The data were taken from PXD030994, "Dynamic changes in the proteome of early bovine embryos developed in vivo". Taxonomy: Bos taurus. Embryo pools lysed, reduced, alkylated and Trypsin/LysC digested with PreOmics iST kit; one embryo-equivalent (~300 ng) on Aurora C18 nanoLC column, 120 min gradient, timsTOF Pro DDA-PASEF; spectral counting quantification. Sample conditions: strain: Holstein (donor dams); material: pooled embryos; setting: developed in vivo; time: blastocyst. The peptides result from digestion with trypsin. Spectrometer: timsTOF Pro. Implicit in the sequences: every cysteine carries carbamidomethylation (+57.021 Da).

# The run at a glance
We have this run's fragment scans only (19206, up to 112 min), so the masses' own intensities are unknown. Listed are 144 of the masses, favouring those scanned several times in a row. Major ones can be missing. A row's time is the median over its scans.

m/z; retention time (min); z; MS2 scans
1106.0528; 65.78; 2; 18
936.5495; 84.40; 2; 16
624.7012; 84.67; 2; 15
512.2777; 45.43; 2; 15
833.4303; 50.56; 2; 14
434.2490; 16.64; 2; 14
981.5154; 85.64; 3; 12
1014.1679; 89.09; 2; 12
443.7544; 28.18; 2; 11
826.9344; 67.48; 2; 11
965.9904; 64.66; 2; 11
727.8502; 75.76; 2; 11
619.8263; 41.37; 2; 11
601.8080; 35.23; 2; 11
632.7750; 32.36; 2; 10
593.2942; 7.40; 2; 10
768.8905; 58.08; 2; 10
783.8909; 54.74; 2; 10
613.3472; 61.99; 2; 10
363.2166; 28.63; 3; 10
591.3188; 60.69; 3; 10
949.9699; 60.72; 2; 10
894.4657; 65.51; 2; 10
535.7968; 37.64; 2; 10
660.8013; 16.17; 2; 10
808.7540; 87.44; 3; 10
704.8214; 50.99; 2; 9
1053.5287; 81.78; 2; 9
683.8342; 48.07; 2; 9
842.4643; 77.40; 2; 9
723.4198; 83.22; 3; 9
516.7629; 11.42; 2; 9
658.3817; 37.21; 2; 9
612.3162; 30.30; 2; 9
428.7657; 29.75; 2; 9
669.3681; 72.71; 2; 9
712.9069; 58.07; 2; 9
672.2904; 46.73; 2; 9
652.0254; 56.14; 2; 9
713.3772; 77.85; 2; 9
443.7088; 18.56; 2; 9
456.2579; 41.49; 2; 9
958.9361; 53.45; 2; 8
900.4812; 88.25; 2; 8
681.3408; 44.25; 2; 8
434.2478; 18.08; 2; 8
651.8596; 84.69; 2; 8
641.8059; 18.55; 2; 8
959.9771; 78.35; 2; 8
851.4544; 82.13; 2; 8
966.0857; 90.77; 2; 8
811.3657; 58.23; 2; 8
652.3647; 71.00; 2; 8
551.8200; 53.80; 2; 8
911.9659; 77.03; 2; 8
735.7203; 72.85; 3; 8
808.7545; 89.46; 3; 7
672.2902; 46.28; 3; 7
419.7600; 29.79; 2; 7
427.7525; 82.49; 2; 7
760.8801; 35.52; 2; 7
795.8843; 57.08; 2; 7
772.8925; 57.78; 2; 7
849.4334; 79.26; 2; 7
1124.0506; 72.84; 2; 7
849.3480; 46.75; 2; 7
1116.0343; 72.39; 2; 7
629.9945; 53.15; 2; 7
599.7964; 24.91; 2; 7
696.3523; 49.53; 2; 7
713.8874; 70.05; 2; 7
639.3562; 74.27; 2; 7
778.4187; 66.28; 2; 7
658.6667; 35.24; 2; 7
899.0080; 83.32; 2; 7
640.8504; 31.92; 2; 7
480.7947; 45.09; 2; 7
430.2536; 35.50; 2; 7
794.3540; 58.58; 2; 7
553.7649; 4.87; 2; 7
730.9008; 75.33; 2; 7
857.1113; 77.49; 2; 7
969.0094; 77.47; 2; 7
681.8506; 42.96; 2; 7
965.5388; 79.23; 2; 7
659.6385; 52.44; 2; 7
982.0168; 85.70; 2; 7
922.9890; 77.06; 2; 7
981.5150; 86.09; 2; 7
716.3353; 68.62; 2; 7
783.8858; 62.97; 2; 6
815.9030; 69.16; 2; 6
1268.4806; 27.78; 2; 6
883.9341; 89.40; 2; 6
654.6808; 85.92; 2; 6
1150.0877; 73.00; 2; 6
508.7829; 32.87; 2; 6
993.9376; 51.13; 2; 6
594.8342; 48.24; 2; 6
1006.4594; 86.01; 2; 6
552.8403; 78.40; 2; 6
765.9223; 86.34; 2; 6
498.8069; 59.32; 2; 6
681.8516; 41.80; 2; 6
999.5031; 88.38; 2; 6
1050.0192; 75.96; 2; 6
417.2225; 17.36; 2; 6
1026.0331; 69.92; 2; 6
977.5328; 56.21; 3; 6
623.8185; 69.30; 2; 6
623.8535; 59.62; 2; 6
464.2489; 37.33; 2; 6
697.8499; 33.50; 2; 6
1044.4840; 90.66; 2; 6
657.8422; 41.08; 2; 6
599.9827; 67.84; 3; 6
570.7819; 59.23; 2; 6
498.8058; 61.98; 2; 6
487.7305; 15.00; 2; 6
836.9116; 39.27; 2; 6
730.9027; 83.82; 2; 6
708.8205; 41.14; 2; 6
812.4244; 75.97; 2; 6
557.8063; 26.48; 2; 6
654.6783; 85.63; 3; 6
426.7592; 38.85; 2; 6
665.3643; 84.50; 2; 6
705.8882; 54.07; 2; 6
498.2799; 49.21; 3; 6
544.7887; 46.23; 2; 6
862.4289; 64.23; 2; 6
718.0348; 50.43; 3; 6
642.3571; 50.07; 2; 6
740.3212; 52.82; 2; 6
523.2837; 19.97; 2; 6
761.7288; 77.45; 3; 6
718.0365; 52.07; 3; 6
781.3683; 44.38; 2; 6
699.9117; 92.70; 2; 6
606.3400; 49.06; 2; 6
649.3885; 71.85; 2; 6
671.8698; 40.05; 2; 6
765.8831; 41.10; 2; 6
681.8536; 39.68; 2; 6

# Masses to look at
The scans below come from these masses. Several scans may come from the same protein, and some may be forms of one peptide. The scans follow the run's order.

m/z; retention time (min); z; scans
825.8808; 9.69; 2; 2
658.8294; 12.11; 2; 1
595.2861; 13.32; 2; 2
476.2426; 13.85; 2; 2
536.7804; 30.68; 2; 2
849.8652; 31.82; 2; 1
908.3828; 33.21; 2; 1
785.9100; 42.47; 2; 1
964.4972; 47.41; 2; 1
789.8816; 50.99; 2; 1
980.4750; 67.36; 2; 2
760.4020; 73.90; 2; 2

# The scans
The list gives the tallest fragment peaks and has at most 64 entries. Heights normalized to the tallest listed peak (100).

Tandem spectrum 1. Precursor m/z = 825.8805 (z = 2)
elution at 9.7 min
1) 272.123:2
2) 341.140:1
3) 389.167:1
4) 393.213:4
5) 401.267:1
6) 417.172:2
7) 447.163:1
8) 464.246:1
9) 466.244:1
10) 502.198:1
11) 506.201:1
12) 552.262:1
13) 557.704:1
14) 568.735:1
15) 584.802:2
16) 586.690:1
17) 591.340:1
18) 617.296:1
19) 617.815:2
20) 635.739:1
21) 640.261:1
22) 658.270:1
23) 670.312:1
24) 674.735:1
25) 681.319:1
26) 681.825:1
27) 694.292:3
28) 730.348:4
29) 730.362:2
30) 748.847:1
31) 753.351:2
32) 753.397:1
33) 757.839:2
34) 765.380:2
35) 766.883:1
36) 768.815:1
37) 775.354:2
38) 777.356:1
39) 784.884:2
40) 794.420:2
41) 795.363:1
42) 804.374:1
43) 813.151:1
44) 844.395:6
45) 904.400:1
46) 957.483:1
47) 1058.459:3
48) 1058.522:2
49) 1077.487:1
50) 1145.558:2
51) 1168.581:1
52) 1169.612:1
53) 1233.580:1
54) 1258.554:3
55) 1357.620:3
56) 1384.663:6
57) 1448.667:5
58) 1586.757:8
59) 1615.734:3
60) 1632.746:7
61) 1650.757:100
Ranked matches:
  TTSESSTLNHEAVM(+15.99)K 99%
Interpreted peaks: 393.213 y3, 464.246 y4, 730.362 y6, 844.395 y7, 957.483 y8, 1058.522 y9, 1145.558 y10, 681.319 y12^2, 1448.667 y13, 775.354 y14^2, 506.201 b5, 694.292 b7, 1058.459 b10, 1258.554 b12, 1357.620 b13, 1384.663 y13-CH4SO, 272.123 b3-H2O, 904.400 b9-NH3, 670.312 b13-H2O^2, 1650.757 prec, 681.825 y12^2 iso1

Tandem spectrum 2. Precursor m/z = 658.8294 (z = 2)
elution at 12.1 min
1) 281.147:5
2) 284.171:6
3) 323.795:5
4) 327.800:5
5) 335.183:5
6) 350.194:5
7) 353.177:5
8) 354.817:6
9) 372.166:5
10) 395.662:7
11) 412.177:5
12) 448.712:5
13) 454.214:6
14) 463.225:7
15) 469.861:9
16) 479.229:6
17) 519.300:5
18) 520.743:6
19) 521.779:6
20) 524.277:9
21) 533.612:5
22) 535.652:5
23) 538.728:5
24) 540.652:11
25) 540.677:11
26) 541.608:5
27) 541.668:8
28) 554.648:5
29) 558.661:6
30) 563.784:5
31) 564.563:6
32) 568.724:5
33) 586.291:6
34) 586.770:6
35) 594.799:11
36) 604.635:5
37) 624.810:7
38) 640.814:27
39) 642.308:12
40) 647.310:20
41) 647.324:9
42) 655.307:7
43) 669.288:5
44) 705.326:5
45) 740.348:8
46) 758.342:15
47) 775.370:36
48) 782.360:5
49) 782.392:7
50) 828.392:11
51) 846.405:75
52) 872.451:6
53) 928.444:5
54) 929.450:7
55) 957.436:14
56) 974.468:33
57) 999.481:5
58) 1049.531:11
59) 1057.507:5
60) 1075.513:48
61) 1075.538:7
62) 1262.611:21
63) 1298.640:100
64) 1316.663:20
Ranked matches:
  QLTQAQEFSHK 99%
Interpreted peaks: 284.171 y2, 647.310 y5, 775.370 y6, 846.405 y7, 974.468 y8, 1075.513 y9, 594.799 y10^2, 758.342 y6-NH3, 828.392 y7-H2O, 957.436 y8-NH3, 479.229 y8-NH3^2, 1057.507 y9-H2O, 586.291 y10-NH3^2, 524.277 b5-H2O, 782.360 b7-NH3, 928.444 b8-H2O, 372.166 int FSH

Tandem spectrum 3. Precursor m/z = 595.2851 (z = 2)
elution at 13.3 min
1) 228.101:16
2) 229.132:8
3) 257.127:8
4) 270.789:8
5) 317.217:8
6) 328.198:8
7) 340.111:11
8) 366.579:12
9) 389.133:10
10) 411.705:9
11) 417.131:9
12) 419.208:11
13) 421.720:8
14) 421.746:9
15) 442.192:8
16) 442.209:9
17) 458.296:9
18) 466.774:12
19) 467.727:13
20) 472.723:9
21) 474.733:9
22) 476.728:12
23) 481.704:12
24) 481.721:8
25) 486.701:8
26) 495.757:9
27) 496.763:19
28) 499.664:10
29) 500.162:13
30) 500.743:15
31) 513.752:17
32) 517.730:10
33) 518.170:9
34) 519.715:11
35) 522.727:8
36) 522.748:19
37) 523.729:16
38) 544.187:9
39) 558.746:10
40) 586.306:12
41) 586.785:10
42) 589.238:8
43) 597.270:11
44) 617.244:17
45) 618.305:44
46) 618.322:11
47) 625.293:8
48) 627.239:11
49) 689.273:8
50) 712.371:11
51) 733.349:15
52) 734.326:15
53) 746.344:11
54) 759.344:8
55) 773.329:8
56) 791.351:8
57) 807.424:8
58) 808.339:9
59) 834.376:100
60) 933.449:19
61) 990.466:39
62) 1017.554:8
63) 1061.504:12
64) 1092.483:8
Ranked matches:
  GAAGVTDGDEVAK 99%
Interpreted peaks: 317.217 y3, 618.305 y6, 834.376 y8, 933.449 y9, 990.466 y10, 1061.504 y11, 522.748 y11-NH3^2

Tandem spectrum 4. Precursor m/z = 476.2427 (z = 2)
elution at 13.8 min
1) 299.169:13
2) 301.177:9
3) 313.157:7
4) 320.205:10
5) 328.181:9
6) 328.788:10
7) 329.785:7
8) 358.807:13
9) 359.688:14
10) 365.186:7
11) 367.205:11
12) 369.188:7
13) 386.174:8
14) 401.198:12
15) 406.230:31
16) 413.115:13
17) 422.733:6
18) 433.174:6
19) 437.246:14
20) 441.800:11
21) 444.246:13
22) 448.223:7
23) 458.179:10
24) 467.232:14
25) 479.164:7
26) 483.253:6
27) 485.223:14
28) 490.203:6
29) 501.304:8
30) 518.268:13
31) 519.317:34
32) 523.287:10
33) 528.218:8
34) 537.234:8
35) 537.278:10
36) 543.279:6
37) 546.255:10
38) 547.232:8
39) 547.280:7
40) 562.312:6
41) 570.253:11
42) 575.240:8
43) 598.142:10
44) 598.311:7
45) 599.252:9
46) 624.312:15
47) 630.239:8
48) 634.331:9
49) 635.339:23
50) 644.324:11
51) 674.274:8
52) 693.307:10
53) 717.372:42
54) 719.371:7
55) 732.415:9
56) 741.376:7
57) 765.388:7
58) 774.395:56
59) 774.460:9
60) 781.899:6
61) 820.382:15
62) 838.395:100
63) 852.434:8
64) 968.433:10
Ranked matches:
  LGM(+15.99)DISATK 98%
Interpreted peaks: 406.230 y4, 519.317 y5, 634.331 y6, 838.395 y8, 433.174 b4, 546.255 b5, 501.304 y5-H2O, 717.372 y7-CH4SO, 774.395 y8-CH4SO, 820.382 y8-H2O, 741.376 b8-CH4SO, 444.246 prec-CH4SO^2, 467.232 prec-H2O^2

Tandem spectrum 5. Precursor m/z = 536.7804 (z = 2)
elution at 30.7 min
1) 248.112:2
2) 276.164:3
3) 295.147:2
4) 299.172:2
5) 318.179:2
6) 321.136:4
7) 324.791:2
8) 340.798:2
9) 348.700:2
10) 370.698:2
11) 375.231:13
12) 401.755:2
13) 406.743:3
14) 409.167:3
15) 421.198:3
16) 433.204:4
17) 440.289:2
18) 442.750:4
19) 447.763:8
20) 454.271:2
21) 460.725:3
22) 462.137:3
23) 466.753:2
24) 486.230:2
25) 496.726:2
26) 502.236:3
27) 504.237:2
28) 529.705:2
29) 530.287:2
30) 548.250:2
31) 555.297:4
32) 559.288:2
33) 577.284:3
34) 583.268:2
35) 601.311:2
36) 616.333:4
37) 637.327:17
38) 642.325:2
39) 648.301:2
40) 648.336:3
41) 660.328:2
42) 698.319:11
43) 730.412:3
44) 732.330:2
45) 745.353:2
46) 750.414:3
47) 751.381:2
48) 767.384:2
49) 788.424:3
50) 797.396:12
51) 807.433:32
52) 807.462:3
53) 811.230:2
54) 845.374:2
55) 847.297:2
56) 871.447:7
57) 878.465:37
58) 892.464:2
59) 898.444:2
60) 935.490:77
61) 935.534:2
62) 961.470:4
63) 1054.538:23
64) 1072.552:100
Ranked matches:
  HGAGLFDVTR 99%
Interpreted peaks: 276.164 y2, 375.231 y3, 637.327 y5, 750.414 y6, 807.433 y7, 878.465 y8, 935.490 y9, 698.319 b7, 797.396 b8, 898.444 b9, 248.112 b3-H2O, 1072.552 prec, 299.172 int GAGL, 318.179 int GLF, 433.204 int GLFD

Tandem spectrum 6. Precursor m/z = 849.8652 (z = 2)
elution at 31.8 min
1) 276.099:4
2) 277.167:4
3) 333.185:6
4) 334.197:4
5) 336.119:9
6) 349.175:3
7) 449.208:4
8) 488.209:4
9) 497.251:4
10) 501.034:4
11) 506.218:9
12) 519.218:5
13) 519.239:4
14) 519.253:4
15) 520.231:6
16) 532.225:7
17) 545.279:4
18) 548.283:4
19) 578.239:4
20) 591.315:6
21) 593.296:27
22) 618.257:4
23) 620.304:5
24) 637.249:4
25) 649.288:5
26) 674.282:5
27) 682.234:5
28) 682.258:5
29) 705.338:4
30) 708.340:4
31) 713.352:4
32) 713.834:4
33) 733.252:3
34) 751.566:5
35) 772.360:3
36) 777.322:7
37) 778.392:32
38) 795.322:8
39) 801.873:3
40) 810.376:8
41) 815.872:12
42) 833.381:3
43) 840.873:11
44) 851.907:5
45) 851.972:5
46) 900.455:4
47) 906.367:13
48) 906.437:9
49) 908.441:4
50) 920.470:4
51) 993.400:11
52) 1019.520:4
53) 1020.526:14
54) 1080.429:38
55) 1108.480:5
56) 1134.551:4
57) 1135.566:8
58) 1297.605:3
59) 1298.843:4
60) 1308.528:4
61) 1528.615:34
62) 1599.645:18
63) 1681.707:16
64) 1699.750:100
Ranked matches:
  VAYGDLSSEEEEENK 99%
Interpreted peaks: 519.239 y4, 777.322 y6, 906.367 y7, 993.400 y8, 1080.429 y9, 1308.528 y11, 1528.615 y13, 1599.645 y14, 506.218 b5, 674.282 y12-H2O^2, 488.209 b5-H2O, 840.873 prec-H2O^2, 336.119 int YGD

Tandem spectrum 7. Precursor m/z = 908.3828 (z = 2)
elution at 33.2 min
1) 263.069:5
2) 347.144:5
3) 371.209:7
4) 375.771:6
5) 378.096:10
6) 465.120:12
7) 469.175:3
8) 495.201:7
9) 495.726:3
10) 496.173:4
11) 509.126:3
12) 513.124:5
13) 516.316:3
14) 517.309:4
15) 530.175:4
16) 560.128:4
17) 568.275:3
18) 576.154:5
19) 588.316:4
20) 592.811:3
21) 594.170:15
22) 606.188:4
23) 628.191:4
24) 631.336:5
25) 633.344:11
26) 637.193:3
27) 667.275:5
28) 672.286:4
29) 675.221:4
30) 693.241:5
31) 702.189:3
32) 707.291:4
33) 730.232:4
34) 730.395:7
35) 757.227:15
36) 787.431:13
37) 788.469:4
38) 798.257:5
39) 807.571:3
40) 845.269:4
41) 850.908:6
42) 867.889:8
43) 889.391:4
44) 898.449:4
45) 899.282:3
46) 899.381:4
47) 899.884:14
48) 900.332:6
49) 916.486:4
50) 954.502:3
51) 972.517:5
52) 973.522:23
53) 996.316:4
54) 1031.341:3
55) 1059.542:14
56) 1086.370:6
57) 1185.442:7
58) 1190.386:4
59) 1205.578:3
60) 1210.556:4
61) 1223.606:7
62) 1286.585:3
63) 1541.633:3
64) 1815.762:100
Ranked matches:
  DM(+15.99)DSEYSGQGVDQLQK 99%
Interpreted peaks: 516.316 y4, 631.336 y5, 730.395 y6, 787.431 y7, 972.517 y9, 1059.542 y10, 263.069 b2, 378.096 b3, 465.120 b4, 594.170 b5, 757.227 b6, 1086.370 b10, 1185.442 b11, 1541.633 b14, 898.449 y8-NH3, 954.502 y9-H2O, 1205.578 y11-NH3, 530.175 b5-CH4SO, 576.154 b5-H2O, 899.381 prec-H2O^2, 899.884 prec-NH3^2, 1815.762 prec

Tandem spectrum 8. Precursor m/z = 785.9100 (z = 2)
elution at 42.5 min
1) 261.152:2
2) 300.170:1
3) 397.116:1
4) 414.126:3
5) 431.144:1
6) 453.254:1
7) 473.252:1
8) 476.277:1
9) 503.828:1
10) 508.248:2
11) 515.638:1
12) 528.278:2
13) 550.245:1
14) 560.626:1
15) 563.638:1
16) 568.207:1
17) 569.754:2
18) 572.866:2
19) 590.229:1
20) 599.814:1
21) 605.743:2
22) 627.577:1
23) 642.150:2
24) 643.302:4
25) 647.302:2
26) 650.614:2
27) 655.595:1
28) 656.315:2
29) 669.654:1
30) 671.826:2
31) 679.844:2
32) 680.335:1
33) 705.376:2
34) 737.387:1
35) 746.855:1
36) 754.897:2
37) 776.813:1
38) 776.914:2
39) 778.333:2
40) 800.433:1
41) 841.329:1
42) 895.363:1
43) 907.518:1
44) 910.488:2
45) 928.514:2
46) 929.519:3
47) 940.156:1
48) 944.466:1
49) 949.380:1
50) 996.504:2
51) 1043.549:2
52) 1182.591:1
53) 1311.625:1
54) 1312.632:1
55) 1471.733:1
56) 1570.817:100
Ranked matches:
  VLWEDPARQESIK 90%
Interpreted peaks: 928.514 y8, 1043.549 y9, 679.844 y11^2, 1471.733 y12, 528.278 b4, 643.302 b5, 1311.625 b11, 656.315 b11^2, 647.302 b11-H2O^2, 776.914 prec-H2O^2, 1570.817 prec, 1312.632 b11 iso1

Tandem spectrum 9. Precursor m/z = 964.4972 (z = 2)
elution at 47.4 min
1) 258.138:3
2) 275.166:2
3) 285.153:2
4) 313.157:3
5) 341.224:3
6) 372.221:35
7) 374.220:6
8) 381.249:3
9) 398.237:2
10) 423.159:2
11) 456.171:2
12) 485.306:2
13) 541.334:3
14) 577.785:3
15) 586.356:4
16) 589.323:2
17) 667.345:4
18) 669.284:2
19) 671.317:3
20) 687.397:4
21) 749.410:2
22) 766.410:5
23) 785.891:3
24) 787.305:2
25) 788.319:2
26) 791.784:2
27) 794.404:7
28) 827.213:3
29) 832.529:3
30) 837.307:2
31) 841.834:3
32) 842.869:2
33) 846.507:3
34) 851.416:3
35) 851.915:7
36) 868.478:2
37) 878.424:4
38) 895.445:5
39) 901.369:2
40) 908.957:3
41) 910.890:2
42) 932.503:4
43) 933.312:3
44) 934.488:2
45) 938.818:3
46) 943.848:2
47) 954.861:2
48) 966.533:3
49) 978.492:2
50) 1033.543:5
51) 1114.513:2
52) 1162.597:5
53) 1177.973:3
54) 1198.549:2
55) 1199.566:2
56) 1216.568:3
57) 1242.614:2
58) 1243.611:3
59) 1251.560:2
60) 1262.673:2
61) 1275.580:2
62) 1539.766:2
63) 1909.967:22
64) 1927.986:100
Ranked matches:
  LLNGPGDVETGTSTTIPQK 99%
Interpreted peaks: 372.221 y3, 485.306 y4, 586.356 y5, 687.397 y6, 932.503 y9, 1033.543 y10, 1162.597 y11, 794.404 y16^2, 851.416 y17^2, 341.224 b3, 398.237 b4, 667.345 b7, 766.410 b8, 895.445 b9, 785.891 y16-NH3^2, 878.424 b9-NH3, 978.492 b10-H2O, 1539.766 b16-NH3, 1927.986 prec, 285.153 int LNG

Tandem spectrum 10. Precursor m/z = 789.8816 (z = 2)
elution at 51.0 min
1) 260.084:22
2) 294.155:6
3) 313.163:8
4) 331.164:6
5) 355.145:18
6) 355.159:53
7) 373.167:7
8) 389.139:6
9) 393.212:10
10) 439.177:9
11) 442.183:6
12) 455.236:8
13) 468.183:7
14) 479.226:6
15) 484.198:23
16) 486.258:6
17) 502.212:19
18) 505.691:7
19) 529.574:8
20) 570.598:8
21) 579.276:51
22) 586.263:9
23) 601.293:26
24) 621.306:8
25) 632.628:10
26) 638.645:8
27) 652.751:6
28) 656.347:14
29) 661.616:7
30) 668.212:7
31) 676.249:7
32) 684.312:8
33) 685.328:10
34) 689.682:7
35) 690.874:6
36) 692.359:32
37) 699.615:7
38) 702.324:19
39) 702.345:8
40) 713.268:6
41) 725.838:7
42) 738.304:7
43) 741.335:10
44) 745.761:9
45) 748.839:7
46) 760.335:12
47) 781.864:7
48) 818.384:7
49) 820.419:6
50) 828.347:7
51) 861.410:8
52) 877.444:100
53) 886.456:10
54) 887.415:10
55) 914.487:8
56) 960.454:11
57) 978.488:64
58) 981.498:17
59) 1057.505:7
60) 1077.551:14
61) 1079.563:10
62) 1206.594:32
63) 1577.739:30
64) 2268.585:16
Ranked matches:
  DGSLEVTGQLGEVM(+15.99)K 99%
Interpreted peaks: 393.212 y3, 579.276 y5, 692.359 y6, 820.419 y7, 877.444 y8, 978.488 y9, 1077.551 y10, 1206.594 y11, 260.084 b3, 373.167 b4, 502.212 b5, 702.324 b7, 887.415 b9, 1057.505 b11, 914.487 y9-CH4SO, 355.159 b4-H2O, 484.198 b5-H2O, 684.312 b7-H2O, 741.335 b8-H2O

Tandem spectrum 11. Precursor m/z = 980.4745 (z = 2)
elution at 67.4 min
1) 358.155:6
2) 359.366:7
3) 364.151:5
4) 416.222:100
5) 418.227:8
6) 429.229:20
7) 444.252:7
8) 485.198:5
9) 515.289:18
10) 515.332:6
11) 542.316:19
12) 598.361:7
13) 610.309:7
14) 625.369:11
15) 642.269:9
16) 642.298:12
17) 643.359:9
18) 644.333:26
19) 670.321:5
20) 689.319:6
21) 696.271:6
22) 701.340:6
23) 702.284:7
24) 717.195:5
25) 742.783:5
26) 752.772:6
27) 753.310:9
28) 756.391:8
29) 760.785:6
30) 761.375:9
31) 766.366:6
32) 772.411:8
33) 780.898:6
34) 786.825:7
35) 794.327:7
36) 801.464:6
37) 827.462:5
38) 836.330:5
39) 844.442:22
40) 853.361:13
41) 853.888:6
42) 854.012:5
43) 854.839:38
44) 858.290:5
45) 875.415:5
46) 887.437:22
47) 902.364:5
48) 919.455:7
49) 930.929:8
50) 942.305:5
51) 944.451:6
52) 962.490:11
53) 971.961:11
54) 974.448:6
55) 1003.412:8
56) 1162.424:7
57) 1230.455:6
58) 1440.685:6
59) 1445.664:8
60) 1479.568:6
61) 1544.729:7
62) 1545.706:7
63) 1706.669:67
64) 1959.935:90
Ranked matches:
  VSLEITEDGGDSIEVPGSR 99%
Interpreted peaks: 416.222 y4, 515.289 y5, 644.333 y6, 844.442 y8, 766.366 y15^2, 930.929 y18^2, 429.229 b4, 542.316 b5, 643.359 b6, 772.411 b7, 887.437 b8, 944.451 b9, 1445.664 b14, 1544.729 b15, 971.961 prec-NH3^2, 1959.935 prec

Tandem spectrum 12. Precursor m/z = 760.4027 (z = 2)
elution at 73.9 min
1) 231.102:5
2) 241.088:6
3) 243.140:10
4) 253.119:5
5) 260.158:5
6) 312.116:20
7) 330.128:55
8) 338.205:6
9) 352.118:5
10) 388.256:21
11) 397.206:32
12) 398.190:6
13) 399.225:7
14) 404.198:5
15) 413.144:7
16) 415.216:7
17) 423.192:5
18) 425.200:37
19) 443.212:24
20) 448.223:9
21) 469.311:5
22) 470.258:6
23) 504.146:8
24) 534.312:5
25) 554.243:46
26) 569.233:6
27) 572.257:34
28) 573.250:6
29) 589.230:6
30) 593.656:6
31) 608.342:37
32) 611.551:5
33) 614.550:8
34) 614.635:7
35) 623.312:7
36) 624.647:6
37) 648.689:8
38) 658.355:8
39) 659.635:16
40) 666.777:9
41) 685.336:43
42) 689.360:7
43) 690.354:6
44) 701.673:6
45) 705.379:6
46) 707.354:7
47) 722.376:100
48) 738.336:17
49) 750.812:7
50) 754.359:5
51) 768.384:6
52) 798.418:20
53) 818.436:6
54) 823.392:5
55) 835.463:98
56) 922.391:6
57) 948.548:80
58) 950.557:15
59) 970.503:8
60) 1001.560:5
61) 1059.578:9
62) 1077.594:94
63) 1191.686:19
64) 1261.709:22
Ranked matches:
  EEALELINGYIQK 99%
Interpreted peaks: 388.256 y3, 608.342 y5, 722.376 y6, 835.463 y7, 948.548 y8, 1077.594 y9, 1261.709 y11, 330.128 b3, 443.212 b4, 572.257 b5, 685.336 b6, 798.418 b7, 818.436 y7-NH3, 1059.578 y9-H2O, 312.116 b3-H2O, 425.200 b4-H2O, 554.243 b5-H2O, 231.102 a2, 415.216 a4, 470.258 int ELIN

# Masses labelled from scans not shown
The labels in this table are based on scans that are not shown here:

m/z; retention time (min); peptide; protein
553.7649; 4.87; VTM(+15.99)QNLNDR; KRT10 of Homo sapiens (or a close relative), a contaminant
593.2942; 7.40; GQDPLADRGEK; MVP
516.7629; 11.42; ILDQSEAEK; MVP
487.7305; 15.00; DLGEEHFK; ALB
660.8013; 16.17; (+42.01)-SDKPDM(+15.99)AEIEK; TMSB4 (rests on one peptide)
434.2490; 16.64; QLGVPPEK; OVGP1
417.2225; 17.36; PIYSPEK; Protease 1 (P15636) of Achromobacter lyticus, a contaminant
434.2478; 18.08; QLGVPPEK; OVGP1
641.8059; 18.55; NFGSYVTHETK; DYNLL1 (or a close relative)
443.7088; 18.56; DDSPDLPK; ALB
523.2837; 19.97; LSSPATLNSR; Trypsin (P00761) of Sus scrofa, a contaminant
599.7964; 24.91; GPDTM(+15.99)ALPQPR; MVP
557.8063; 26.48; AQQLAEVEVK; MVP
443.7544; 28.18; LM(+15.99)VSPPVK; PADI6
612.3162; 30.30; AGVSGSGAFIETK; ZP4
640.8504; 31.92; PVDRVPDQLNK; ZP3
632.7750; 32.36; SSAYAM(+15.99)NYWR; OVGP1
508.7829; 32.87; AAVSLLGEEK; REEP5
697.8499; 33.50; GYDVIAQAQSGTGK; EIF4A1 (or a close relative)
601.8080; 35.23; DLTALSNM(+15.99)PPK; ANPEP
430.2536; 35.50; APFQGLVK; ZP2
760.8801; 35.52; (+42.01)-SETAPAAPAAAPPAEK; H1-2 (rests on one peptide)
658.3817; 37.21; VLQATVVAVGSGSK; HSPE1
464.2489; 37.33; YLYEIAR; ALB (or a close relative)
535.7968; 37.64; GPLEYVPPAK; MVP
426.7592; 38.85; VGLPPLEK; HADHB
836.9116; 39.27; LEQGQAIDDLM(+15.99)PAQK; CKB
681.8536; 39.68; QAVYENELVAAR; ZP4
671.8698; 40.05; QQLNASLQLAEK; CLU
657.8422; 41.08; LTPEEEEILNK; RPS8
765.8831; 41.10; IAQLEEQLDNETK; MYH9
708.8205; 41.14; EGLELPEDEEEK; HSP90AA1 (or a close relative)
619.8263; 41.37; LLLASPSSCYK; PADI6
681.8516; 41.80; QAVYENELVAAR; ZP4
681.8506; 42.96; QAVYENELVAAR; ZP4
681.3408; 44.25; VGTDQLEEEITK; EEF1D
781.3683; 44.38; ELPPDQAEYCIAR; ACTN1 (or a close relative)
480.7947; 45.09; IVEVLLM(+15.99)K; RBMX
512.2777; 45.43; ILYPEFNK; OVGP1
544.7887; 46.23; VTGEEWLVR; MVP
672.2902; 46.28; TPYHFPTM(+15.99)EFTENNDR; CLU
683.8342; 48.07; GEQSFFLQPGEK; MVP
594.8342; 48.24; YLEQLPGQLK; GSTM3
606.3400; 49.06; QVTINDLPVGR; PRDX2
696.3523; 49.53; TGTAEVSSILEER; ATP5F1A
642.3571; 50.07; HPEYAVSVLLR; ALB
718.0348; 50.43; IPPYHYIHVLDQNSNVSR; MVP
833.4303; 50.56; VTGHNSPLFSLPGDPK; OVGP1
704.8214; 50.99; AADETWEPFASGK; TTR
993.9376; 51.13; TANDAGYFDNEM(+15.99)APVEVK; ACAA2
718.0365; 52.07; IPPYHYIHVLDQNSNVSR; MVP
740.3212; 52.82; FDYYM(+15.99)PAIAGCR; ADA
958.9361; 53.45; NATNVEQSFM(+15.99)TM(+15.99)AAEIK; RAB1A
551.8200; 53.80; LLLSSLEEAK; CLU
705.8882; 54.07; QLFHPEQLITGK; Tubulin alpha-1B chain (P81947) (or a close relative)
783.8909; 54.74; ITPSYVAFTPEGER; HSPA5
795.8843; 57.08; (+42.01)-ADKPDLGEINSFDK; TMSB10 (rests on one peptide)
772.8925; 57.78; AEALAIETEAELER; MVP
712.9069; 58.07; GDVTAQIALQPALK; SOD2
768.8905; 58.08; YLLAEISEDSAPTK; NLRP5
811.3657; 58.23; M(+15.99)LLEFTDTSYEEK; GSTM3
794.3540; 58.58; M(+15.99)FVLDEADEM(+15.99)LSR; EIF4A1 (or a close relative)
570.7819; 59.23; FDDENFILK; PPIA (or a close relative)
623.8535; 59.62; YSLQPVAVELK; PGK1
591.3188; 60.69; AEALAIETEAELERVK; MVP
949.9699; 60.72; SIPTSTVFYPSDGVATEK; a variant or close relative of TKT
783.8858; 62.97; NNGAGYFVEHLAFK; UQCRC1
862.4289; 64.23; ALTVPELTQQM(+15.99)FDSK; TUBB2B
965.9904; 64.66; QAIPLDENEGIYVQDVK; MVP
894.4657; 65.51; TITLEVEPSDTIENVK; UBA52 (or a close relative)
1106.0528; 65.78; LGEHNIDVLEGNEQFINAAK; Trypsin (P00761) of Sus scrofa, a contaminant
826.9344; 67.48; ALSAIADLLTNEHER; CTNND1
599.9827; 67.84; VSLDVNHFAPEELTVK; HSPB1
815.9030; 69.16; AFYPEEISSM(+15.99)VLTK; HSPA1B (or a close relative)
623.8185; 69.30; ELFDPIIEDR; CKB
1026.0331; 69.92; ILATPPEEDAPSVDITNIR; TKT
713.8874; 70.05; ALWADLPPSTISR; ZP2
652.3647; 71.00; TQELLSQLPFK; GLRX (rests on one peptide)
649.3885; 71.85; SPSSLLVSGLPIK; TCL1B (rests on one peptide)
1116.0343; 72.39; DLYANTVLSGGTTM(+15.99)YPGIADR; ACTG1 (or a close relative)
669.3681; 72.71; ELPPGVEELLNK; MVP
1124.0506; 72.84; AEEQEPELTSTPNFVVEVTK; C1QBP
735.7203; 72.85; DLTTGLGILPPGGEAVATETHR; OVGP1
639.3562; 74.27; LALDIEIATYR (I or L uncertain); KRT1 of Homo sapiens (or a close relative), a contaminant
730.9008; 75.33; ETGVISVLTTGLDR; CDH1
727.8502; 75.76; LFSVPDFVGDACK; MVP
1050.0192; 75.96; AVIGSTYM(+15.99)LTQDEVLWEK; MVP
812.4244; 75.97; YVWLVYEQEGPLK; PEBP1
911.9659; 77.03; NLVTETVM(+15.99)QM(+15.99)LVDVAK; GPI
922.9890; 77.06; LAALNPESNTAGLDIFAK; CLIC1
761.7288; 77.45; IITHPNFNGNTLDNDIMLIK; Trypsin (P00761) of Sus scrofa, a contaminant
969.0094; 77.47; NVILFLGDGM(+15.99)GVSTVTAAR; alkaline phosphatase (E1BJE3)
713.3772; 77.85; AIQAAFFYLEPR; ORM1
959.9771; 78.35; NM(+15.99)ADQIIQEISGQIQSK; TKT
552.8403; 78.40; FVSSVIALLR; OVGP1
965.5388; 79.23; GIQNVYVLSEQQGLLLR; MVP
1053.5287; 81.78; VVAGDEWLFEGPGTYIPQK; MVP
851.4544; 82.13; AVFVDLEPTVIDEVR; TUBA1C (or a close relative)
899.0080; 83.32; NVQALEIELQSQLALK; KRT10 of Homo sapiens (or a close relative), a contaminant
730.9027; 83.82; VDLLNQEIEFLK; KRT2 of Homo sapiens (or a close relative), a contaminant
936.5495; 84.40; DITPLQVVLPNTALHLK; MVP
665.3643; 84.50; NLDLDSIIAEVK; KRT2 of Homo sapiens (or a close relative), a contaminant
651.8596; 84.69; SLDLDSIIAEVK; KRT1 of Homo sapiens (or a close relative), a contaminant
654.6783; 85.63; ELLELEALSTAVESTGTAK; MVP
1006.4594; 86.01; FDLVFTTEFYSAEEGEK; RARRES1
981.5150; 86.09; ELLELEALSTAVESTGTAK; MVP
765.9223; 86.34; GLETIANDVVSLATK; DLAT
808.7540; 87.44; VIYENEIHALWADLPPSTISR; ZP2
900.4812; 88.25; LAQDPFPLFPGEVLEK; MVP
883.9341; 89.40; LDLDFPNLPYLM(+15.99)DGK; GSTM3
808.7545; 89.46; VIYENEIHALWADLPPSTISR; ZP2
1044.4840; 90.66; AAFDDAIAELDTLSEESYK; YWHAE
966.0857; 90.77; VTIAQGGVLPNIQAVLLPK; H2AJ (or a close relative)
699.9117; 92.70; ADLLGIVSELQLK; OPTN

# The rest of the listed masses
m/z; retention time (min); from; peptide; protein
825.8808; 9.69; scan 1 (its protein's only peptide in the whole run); TTSESSTLNHEAVM(+15.99)K; DNTTIP2 (rests on one peptide)
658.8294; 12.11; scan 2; QLTQAQEFSHK; bst-2A1
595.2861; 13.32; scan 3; GAAGVTDGDEVAK; HINT2
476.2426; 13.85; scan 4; LGM(+15.99)DISATK; FARSB
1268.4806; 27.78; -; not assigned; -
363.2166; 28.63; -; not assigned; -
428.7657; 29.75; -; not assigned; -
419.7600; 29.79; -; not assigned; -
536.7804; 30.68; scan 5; HGAGLFDVTR; TPP1
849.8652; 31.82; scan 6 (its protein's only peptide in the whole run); VAYGDLSSEEEEENK; RNF113A (rests on one peptide)
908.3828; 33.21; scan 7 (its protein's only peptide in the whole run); DM(+15.99)DSEYSGQGVDQLQK; TYMS (rests on one peptide)
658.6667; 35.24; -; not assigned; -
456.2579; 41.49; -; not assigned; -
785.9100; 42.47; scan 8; VLWEDPARQESIK; DHRS4
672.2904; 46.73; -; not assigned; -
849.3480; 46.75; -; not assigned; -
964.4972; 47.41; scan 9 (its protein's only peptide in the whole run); LLNGPGDVETGTSTTIPQK; TMEM165 (rests on one peptide)
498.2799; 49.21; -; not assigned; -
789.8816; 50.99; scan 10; DGSLEVTGQLGEVM(+15.99)K; LONP1
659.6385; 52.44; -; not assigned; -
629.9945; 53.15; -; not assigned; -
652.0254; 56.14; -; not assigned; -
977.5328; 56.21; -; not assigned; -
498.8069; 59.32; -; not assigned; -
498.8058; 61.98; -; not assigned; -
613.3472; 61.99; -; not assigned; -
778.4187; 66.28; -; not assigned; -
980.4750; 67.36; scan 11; VSLEITEDGGDSIEVPGSR; SERPINB5
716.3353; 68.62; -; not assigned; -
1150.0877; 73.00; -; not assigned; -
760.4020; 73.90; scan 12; EEALELINGYIQK; PIN1
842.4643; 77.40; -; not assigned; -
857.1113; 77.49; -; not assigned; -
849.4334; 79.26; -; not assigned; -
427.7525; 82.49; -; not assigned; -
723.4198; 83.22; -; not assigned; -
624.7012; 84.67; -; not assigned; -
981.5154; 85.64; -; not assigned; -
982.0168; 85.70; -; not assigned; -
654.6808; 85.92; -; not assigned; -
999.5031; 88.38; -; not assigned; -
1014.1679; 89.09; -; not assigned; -